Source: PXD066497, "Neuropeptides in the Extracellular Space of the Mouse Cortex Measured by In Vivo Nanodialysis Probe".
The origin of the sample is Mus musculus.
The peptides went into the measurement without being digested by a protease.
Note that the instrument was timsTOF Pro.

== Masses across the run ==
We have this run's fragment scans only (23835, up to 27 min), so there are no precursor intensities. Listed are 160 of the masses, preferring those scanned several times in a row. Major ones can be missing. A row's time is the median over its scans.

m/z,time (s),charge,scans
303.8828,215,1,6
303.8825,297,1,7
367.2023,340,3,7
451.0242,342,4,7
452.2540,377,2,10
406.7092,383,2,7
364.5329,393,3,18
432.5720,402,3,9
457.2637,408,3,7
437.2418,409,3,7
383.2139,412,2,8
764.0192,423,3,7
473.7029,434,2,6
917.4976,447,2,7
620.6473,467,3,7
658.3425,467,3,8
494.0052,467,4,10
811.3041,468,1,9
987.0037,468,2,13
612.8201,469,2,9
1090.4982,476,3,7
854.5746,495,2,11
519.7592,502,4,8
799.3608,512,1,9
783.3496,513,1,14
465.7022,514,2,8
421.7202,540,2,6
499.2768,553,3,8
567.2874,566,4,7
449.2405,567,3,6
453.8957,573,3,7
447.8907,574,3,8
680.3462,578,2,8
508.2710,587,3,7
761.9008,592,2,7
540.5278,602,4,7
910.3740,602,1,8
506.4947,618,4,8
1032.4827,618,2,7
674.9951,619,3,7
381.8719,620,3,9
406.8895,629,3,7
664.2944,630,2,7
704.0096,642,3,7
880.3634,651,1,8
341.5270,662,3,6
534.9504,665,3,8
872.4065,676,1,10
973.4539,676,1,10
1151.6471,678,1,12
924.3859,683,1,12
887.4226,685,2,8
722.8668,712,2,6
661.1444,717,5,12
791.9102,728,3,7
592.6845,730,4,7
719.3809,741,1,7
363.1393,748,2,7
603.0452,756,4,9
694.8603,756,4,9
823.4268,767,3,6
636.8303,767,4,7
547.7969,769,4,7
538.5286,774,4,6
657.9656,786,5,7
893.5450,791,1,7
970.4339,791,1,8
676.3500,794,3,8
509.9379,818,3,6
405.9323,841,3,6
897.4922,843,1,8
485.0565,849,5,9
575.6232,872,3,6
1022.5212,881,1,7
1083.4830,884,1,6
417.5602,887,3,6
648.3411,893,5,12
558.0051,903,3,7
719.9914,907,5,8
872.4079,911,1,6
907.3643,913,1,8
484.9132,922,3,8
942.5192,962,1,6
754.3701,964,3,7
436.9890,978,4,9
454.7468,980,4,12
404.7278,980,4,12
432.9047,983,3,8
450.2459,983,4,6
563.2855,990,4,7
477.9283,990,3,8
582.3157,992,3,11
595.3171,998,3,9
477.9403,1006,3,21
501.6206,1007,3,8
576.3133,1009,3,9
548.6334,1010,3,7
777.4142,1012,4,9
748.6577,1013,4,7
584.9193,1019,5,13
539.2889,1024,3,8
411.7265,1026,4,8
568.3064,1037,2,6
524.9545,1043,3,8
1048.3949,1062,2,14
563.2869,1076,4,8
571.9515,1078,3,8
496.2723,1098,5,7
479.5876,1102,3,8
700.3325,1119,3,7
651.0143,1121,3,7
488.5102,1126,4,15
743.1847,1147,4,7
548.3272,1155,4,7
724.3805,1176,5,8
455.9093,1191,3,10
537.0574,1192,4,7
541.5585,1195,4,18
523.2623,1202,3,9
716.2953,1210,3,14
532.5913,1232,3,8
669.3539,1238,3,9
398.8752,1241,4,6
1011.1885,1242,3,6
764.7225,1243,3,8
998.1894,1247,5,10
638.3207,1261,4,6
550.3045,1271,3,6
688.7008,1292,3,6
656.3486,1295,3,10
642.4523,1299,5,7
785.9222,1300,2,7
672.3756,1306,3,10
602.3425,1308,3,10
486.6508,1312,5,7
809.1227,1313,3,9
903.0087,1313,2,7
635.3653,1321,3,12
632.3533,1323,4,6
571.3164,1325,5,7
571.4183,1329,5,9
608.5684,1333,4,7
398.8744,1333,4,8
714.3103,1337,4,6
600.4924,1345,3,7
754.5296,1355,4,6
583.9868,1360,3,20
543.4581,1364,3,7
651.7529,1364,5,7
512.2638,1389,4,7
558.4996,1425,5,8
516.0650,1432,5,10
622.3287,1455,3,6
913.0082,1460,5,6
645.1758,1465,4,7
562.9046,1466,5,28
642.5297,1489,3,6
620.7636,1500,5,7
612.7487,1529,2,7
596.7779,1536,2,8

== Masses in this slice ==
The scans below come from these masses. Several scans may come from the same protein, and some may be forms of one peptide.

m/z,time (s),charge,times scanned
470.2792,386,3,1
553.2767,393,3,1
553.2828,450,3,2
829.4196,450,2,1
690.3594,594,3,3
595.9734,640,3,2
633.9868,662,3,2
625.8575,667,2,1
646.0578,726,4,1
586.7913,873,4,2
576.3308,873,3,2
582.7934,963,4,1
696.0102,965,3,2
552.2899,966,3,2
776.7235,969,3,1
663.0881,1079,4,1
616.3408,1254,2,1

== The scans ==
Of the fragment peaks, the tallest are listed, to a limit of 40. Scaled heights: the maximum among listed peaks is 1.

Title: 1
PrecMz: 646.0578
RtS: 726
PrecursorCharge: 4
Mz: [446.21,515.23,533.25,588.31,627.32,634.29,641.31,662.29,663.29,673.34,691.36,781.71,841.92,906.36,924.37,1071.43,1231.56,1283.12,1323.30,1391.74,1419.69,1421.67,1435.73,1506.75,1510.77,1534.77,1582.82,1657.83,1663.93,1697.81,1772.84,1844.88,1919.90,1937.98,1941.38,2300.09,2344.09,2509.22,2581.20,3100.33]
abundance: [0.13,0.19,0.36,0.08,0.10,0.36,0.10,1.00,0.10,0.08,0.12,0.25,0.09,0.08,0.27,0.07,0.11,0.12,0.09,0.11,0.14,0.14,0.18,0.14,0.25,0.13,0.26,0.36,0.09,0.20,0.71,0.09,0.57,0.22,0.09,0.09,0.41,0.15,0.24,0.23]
Putative IDs:
1. RMTGSEFDFEEMKRKKNDIYG: good, 90%
From: Rab GDP dissociation inhibitor beta (Gdi2, Q61598)
Marked peaks: b4 446.21, b5-H2O 515.23, b5 533.25, a6 634.29, b6 662.29, y11++ 691.36, b19+++ 781.71, b8-H2O 906.36, b8 924.37, b9 1071.43, y12 1510.77, y13 1657.83, y14 1772.84, y15 1919.90, parent 2581.20

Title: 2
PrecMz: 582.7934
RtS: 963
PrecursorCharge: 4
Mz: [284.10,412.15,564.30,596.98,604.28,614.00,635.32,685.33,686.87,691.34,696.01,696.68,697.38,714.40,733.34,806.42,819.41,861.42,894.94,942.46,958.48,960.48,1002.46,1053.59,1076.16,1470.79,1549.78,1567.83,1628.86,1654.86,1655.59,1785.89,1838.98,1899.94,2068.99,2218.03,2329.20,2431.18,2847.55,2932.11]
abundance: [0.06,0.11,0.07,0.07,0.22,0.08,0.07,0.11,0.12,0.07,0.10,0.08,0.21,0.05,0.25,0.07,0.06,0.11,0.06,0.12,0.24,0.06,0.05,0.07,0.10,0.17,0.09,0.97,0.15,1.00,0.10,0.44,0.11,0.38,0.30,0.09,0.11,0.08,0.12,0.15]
Putative IDs:
1. IEWNMSPVGRVTPKEWRDQ: firm, 99%
From: Cytochrome c oxidase subunit 7B, mitochondrial (Cox7b, P56393)
Marked peaks: y4 604.28, b11++ 635.32, y17+++ 696.01, PKEWR internal 697.38, y14-NH3++ 819.41, y6 861.42, y7 958.48, y12 1470.79, y13 1567.83, y14 1654.86, y15 1785.89, y16 1899.94, y17-NH3 2068.99

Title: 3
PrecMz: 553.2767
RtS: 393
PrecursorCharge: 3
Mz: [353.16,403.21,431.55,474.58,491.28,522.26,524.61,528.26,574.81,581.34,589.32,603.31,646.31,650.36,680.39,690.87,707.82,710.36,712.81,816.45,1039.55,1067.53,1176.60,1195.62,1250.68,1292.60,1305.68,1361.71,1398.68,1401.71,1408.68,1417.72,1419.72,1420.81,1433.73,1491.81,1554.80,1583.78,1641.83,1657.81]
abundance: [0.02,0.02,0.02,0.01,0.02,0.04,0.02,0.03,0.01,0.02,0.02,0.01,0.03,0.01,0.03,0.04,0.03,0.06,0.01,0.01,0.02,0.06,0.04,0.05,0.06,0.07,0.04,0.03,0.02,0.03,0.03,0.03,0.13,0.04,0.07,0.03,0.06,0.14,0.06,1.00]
Putative IDs:
1. SHQKRAPSFHDKYG: good, 90%
From: Cytochrome c oxidase subunit 7B, mitochondrial (Cox7b, P56393)
Marked peaks: b3 353.16, b11++ 646.31, b12++ 710.36, b9 1039.55, b10 1176.60, y11 1305.68, b12-H2O 1401.71, b12 1419.72, y12 1433.73, parent 1657.81

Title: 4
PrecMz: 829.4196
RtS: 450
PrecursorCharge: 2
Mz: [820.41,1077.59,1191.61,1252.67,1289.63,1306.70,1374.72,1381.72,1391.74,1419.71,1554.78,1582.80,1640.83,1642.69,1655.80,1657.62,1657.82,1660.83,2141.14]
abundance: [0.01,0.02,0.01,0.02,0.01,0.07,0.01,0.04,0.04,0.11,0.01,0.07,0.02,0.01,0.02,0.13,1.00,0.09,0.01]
Putative IDs:
1. FEEMKRKKNDIYG: firm, 99%
From: Rab GDP dissociation inhibitor beta (Gdi2, Q61598)
Marked peaks: parent-H2O++ 820.41, b8 1077.59, b9 1191.61, y10 1252.67, b10-NH3 1289.63, y11 1381.72, a11 1391.74, b11 1419.71, b12 1582.80, parent 1657.82

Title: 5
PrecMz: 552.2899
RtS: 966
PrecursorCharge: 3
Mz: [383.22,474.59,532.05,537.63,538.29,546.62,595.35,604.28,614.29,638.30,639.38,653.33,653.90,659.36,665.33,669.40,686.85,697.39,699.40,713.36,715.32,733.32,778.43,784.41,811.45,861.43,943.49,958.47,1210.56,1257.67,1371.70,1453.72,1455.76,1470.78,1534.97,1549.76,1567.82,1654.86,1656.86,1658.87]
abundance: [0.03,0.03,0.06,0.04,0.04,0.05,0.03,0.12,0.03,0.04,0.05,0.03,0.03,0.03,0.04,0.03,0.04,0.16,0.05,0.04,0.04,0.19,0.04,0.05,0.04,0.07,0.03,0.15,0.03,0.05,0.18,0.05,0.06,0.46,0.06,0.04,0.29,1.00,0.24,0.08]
Relative to scan 2, this peptide measures about 673.30 Da lighter. Recurring here: that scan's y4, y6, y7, y12 and y13.
Putative IDs:
1. SPVGRVTPKEWRDQ: firm, 99%
From: Cytochrome c oxidase subunit 7B, mitochondrial (Cox7b, P56393)
Marked peaks: parent-NH3+++ 546.62, y4 604.28, a7 669.40, b7 697.39, y5-H2O 715.32, y5 733.32, y13++ 784.41, y6 861.43, y7 958.47, y11 1371.70, y12 1470.78, y13 1567.82, parent 1654.86

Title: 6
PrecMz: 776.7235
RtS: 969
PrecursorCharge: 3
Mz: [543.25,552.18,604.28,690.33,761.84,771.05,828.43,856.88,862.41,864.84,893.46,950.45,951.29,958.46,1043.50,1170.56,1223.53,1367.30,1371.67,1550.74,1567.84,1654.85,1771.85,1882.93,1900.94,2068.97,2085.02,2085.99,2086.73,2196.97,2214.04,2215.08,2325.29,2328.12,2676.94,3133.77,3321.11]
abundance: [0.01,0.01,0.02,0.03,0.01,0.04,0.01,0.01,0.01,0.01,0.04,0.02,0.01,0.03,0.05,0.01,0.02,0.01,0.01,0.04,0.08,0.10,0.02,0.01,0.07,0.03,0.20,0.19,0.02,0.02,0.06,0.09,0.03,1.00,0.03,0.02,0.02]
Same neutral mass as scan 2, at another charge and at about the same time. Shared peaks include scan 2's y4, y7, y13 and y14.
Putative IDs:
1. IEWNMSPVGRVTPKEWRDQ: good, 90%
From: Cytochrome c oxidase subunit 7B, mitochondrial (Cox7b, P56393)
Marked peaks: b4 543.25, y4 604.28, parent-NH3+++ 771.05, y15++ 893.46, y7 958.46, y17++ 1043.50, b10 1170.56, y13 1567.84, y14 1654.85, y16-NH3 1882.93, y17-NH3 2068.97, y17 2085.99, y18 2215.08

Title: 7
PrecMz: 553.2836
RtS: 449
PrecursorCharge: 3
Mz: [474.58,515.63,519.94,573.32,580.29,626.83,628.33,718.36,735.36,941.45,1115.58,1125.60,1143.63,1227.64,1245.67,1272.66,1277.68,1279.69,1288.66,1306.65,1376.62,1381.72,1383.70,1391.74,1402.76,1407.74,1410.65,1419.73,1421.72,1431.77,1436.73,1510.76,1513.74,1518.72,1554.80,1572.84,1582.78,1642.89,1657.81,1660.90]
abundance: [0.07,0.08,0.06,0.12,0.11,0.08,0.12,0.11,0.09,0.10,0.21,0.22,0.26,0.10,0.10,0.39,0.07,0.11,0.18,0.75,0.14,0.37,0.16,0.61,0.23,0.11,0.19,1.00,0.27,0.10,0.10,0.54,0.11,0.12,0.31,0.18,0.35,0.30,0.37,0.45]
The same neutral mass as scan 4, at another charge and at about the same time. Recurring here: that scan's b11, b12 and y11.
Putative IDs:
1. FEEMKRKKNDIYG: good, 90%
From: Rab GDP dissociation inhibitor beta (Gdi2, Q61598)
Marked peaks: y10++ 626.83, b10-H2O 1288.66, b10 1306.65, y11 1381.72, a11 1391.74, b11 1419.73, y12 1510.76, a12 1554.80, b12 1582.78, parent 1657.81

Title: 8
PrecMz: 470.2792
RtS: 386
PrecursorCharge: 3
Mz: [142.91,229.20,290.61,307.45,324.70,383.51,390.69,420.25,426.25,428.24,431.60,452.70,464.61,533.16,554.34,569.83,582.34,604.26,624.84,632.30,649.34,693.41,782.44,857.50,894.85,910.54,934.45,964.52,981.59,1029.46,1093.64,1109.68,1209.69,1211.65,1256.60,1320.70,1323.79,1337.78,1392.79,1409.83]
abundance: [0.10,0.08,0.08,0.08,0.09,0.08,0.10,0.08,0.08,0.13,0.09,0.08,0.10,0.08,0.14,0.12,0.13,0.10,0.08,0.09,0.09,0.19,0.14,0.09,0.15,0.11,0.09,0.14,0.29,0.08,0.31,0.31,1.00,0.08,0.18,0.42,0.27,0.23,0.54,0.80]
Putative IDs:
1. AKDIAKEVKKHAA: firm, 99%
From: Synaptic vesicle glycoprotein 2A (Sv2a, Q9JIS5)
Marked peaks: y4 426.25, b4 428.24, parent-NH3+++ 464.61, y5 554.34, y7 782.44, y8 910.54, y9 981.59, b10-H2O 1093.64, y11 1209.69, y12 1337.78

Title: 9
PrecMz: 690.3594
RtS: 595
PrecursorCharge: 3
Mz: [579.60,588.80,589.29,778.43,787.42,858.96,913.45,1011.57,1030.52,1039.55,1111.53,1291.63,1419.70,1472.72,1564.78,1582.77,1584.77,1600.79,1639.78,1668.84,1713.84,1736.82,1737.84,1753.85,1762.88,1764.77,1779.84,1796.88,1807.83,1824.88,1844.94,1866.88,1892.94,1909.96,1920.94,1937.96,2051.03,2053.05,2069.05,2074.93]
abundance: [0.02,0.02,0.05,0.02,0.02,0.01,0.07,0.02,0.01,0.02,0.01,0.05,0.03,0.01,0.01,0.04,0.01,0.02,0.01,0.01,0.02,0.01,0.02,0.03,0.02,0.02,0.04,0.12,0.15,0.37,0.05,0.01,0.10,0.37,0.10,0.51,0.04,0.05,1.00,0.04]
Compared with scan 3, this peptide measures about 411.25 Da heavier. Shared peaks include scan 3's b9 and b12. Moved by the same mass: that scan's y12 to 1844.94 (y16 here).
Putative IDs:
1. SHQKRAPSFHDKYGNAIL: firm, 99%
From: Cytochrome c oxidase subunit 7B, mitochondrial (Cox7b, P56393)
Marked peaks: b10++ 588.80, y10++ 589.29, y7 778.43, b7-H2O 787.42, y15++ 858.96, y9 1030.52, b9 1039.55, b11 1291.63, b12 1419.70, b13-H2O 1564.78, b13 1582.77, b14 1639.78, b15-NH3 1736.82, b15 1753.85, a16 1796.88, b16-NH3 1807.83, b16 1824.88, y16 1844.94, a17 1909.96, b17-NH3 1920.94, b17 1937.96, parent 2069.05

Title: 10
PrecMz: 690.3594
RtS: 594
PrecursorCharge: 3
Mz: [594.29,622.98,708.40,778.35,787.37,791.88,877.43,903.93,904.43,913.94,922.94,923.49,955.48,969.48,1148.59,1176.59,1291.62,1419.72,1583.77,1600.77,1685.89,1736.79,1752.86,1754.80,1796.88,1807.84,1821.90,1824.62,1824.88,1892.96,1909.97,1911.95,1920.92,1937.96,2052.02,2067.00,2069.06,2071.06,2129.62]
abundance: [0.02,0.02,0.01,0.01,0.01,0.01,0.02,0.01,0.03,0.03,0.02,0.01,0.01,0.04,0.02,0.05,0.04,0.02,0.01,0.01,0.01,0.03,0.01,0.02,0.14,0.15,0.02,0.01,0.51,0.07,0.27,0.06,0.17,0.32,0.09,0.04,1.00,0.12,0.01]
Same precursor as scan 9 and at about the same time. The peaks in common include that scan's b11, b12, b16 and b17.
Putative IDs:
1. SHQKRAPSFHDKYGNAIL: good, 90%
From: Cytochrome c oxidase subunit 7B, mitochondrial (Cox7b, P56393)
Marked peaks: b6 708.40, b13++ 791.88, b15++ 877.43, b16-H2O++ 903.93, b16-NH3++ 904.43, b17++ 969.48, a10 1148.59, b10 1176.59, b11 1291.62, b12 1419.72, b15-NH3 1736.79, a16 1796.88, b16-NH3 1807.84, b16 1824.88, a17 1909.97, b17-NH3 1920.92, b17 1937.96, parent 2069.06

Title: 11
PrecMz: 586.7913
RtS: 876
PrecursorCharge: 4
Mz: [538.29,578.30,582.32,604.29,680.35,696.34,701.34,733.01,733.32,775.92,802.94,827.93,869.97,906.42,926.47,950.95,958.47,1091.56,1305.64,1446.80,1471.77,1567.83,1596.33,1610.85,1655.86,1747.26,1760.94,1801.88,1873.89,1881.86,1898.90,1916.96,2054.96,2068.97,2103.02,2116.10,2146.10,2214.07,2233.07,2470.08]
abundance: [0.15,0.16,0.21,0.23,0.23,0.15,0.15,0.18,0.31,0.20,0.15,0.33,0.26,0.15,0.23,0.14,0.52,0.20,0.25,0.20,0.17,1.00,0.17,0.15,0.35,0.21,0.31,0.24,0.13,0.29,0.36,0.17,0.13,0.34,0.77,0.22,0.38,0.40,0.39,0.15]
Compared with scan 6, the neutral mass is about 15.99 Da heavier. Recurring here: that scan's y4, y7 and y13.
Putative IDs:
1. IEWNM[Oxidation]SPVGRVTPKEWRDQ: good, 85%
From: Cytochrome c oxidase subunit 7B, mitochondrial (Cox7b, P56393)
Marked peaks: y4 604.29, y17+++ 701.34, y5 733.32, y14++ 827.93, y7 958.47, y13 1567.83, y15 1801.88, y16-NH3 1898.90

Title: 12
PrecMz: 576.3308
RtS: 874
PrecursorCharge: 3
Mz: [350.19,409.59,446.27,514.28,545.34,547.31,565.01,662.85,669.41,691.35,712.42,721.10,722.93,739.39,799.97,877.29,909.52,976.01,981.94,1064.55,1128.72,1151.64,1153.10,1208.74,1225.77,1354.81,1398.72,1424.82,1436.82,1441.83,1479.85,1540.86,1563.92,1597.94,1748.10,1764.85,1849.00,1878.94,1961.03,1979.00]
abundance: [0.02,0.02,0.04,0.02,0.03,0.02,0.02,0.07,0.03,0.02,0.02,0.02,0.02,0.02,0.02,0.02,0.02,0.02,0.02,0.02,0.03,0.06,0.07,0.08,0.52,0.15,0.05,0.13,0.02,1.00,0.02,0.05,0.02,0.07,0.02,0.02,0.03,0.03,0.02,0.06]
Putative IDs:
1. [Acetyl]-SGVSEPLSRVKVGTLR: good, 90%
From: Protein-tyrosine kinase 2-beta (Ptk2b, Q9QVP9)
Marked peaks: y4 446.27, y5 545.34, y13-H2O++ 712.42, y10 1128.72, y11-NH3 1208.74, y11 1225.77, y12 1354.81, y13-NH3 1424.82, y13 1441.83, y15 1597.94

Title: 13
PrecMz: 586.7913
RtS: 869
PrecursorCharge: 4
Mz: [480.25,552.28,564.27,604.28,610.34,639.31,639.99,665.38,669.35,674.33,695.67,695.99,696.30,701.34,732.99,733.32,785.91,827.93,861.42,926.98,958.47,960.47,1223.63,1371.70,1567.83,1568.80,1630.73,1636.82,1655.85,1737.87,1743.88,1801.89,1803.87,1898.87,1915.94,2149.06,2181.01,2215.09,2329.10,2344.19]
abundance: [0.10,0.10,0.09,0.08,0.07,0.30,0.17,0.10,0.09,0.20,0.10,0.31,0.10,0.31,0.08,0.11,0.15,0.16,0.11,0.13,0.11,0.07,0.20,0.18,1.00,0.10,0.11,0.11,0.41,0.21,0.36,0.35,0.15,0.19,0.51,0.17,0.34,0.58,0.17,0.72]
The same precursor as scan 11 and at about the same time. The peaks in common include that scan's y4, y5, y7, y13, y14++, y15 and y17+++.
Putative IDs:
1. IEWNM[Oxidation]SPVGRVTPKEWRDQ: good, 95%
From: Cytochrome c oxidase subunit 7B, mitochondrial (Cox7b, P56393)
Marked peaks: y4 604.28, y16+++ 639.31, y17+++ 701.34, y5 733.32, y14++ 827.93, y6 861.42, y7 958.47, y11 1371.70, y13 1567.83, y14-H2O 1636.82, y15 1801.89, y16 1915.94

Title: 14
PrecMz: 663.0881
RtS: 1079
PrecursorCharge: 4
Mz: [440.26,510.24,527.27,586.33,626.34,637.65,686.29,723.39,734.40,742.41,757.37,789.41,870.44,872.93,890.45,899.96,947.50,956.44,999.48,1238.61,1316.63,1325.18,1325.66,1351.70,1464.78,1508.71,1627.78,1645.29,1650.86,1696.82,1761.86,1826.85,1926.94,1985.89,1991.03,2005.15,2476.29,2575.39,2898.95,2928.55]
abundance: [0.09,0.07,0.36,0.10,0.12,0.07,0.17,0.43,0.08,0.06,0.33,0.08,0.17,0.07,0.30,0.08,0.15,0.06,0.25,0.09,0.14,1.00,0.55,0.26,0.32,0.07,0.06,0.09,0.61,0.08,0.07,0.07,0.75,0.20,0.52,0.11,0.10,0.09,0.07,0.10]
Putative IDs:
1. SQGRQEALEWLIRETEPVSRQH: good, 90%
From: Xaa-Pro aminopeptidase 1 (Xpnpep1, Q6P1B1)
Marked peaks: PVSR internal 440.26, y4-NH3 510.24, y4 527.27, y5 626.34, y6 723.39, b20+++ 789.41, b8 870.44, y14++ 890.45, b9 999.48, y10 1238.61, parent++ 1325.18, y11 1351.70, y12 1464.78, y13 1650.86, b16 1926.94, b21-H2O 2476.29

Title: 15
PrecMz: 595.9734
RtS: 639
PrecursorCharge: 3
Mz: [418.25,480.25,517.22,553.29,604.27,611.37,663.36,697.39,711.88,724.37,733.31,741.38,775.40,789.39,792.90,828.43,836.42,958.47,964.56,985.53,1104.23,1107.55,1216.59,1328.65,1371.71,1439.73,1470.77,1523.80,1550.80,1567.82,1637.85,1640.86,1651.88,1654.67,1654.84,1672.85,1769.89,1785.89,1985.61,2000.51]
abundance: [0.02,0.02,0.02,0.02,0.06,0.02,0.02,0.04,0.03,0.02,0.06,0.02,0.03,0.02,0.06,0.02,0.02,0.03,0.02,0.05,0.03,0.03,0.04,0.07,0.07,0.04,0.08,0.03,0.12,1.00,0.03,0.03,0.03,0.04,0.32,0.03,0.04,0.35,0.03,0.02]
Relative to scan 5, this peptide measures about 131.05 Da heavier. Recurring here: that scan's y7, y11, y12 and y13. Shifted by that mass: scan 5's b7 to 828.43 (b8 here).
Putative IDs:
1. MSPVGRVTPKEWRDQ: good, 90%
From: Cytochrome c oxidase subunit 7B, mitochondrial (Cox7b, P56393)
Marked peaks: y13-H2O++ 775.40, b8 828.43, y7 958.47, y11 1371.71, y12 1470.77, y13-NH3 1550.80, y13 1567.82, y14 1654.84, parent 1785.89

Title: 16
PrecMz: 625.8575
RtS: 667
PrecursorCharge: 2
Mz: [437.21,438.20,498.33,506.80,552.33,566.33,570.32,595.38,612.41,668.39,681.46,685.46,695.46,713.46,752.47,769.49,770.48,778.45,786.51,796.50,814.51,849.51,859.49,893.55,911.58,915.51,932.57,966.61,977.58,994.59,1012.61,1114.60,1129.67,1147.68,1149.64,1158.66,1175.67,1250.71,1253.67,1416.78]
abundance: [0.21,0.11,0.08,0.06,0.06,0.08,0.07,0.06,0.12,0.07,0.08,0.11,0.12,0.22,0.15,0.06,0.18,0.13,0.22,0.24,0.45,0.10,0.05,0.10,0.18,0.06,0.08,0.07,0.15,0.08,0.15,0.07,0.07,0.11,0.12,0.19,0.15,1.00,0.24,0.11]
Putative IDs:
1. RTLKLTTPTYG: good, 90%
2. TPGQAILPKATPG: speculative, 5%
Another sequence also explains some of the peaks.
Marked peaks (best match): y4 437.21, b9++ 506.80, b5-NH3 595.38, b5 612.41, a6 685.46, b6-H2O 695.46, b6 713.46, a7 786.51, b7-H2O 796.50, b7 814.51, b8-H2O 893.55, b8 911.58, b9-H2O 994.59, b9 1012.61, b10-NH3 1158.66, b10 1175.67

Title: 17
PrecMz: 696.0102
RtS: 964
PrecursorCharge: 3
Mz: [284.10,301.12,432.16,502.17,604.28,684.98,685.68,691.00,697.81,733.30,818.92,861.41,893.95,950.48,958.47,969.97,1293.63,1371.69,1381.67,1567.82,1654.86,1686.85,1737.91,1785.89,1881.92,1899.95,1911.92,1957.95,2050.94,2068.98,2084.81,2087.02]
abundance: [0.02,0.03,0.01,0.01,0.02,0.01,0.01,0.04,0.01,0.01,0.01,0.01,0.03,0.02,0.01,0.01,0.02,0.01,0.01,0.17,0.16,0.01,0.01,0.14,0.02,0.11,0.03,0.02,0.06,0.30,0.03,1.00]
Relative to scan 2, this peptide measures about 242.14 Da lighter. Recurring here: that scan's y4, y6, y7, y13, y14, y15 and y16.
Putative IDs:
1. WNMSPVGRVTPKEWRDQ: firm, 99%
From: Cytochrome c oxidase subunit 7B, mitochondrial (Cox7b, P56393)
Marked peaks: b2-NH3 284.10, b2 301.12, b3 432.16, b4-NH3 502.17, y4 604.28, y14-H2O++ 818.92, y6 861.41, y16++ 950.48, y7 958.47, y11 1371.69, y13 1567.82, y14 1654.86, y15 1785.89, y16-H2O 1881.92, y16 1899.95

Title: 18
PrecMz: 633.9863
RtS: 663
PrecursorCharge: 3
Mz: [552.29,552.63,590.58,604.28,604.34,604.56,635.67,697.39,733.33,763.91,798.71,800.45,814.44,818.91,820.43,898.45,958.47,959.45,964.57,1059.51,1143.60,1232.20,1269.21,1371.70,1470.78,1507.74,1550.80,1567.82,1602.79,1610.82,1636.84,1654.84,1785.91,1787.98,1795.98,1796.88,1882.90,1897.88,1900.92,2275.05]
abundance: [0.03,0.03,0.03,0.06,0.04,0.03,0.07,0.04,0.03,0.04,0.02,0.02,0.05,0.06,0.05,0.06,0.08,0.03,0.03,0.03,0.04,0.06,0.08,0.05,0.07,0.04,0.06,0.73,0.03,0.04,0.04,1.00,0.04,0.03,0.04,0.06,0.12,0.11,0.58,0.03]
Relative to scan 15, the neutral mass is about 114.04 Da heavier. The peaks in common include scan 15's y7, y11, y12, y13 and y14.
Putative IDs:
1. NMSPVGRVTPKEWRDQ: firm, 99%
From: Cytochrome c oxidase subunit 7B, mitochondrial (Cox7b, P56393)
Marked peaks: y14+++ 552.29, y14+++ 13C 552.63, y4 604.28, y5 733.33, y7 958.47, y8 1059.51, y11 1371.70, y12 1470.78, y13-NH3 1550.80, y13 1567.82, y14-H2O 1636.84, y14 1654.84, y15 1785.91

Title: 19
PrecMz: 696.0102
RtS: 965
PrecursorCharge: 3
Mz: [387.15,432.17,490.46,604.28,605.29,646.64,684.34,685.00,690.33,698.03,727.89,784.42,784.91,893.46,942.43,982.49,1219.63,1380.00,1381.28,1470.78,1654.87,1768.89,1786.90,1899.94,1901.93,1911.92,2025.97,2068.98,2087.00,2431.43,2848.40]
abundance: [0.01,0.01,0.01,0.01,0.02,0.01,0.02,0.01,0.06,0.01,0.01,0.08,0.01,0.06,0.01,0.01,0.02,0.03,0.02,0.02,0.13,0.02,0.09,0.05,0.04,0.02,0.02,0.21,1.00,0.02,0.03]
Same precursor as scan 17 and at about the same time. Recurring here: scan 17's b3, y4, y14 and y16.
Putative IDs:
1. WNMSPVGRVTPKEWRDQ: good, 90%
From: Cytochrome c oxidase subunit 7B, mitochondrial (Cox7b, P56393)
Marked peaks: b3 432.17, y4 604.28, parent-NH3+++ 690.33, y13++ 784.42, y15++ 893.46, y12 1470.78, y14 1654.87, y15-NH3 1768.89, y16 1899.94

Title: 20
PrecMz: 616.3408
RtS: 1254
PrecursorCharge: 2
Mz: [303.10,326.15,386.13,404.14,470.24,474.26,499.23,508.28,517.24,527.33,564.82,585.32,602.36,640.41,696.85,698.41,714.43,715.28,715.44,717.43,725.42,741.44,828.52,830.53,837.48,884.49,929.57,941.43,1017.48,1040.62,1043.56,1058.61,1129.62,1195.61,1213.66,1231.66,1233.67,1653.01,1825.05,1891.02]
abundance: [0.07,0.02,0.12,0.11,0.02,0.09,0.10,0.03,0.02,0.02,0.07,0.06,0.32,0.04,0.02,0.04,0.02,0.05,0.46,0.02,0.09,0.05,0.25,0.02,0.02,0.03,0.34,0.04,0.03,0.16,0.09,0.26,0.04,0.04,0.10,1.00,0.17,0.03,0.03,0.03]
Putative IDs:
1. [Acetyl]-METLLKRELG: firm, 99%
From: Ketosamine-3-kinase (Fn3krp, Q8K274)
Marked peaks: b2 303.10, b3-H2O 386.13, b3 404.14, y4 474.26, LKRE internal 527.33, y5 602.36, y6-NH3 698.41, y6 715.44, y7 828.52, y8 929.57, y9 1058.61, parent 1231.66

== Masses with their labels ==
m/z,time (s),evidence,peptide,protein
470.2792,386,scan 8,AKDIAKEVKKHAA,Sv2a
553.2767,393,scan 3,SHQKRAPSFHDKYG,Cox7b
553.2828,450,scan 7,FEEMKRKKNDIYG,Gdi2
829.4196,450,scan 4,FEEMKRKKNDIYG,Gdi2
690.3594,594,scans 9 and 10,SHQKRAPSFHDKYGNAIL,Cox7b
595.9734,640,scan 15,MSPVGRVTPKEWRDQ,Cox7b
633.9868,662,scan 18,NMSPVGRVTPKEWRDQ,Cox7b
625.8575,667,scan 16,RTLKLTTPTYG,-
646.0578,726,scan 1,RMTGSEFDFEEMKRKKNDIYG,Gdi2
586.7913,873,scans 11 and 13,IEWNM[Oxidation]SPVGRVTPKEWRDQ,Cox7b
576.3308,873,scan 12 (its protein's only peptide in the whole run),[Acetyl]-SGVSEPLSRVKVGTLR,Ptk2b (rests on one peptide)
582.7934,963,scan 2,IEWNMSPVGRVTPKEWRDQ,Cox7b
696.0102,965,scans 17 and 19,WNMSPVGRVTPKEWRDQ,Cox7b
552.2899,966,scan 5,SPVGRVTPKEWRDQ,Cox7b
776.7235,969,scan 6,IEWNMSPVGRVTPKEWRDQ,Cox7b
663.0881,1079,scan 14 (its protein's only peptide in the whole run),SQGRQEALEWLIRETEPVSRQH,Xpnpep1 (rests on one peptide)
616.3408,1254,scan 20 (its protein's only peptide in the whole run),[Acetyl]-METLLKRELG,Fn3krp (rests on one peptide)

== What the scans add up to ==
- Scans 1, 4 and 7: 2 peptides of Rab GDP dissociation inhibitor beta (Gdi2, Q61598). These scans cover residues 423-443 of its 445 residues.
- Scans 2, 3, 5, 6, 9, 10, 11, 13, 15, 17, 18 and 19: 7 peptides of Cytochrome c oxidase subunit 7B, mitochondrial (Cox7b, P56393). These scans cover residues 25-42 and 62-80 of its 80 residues.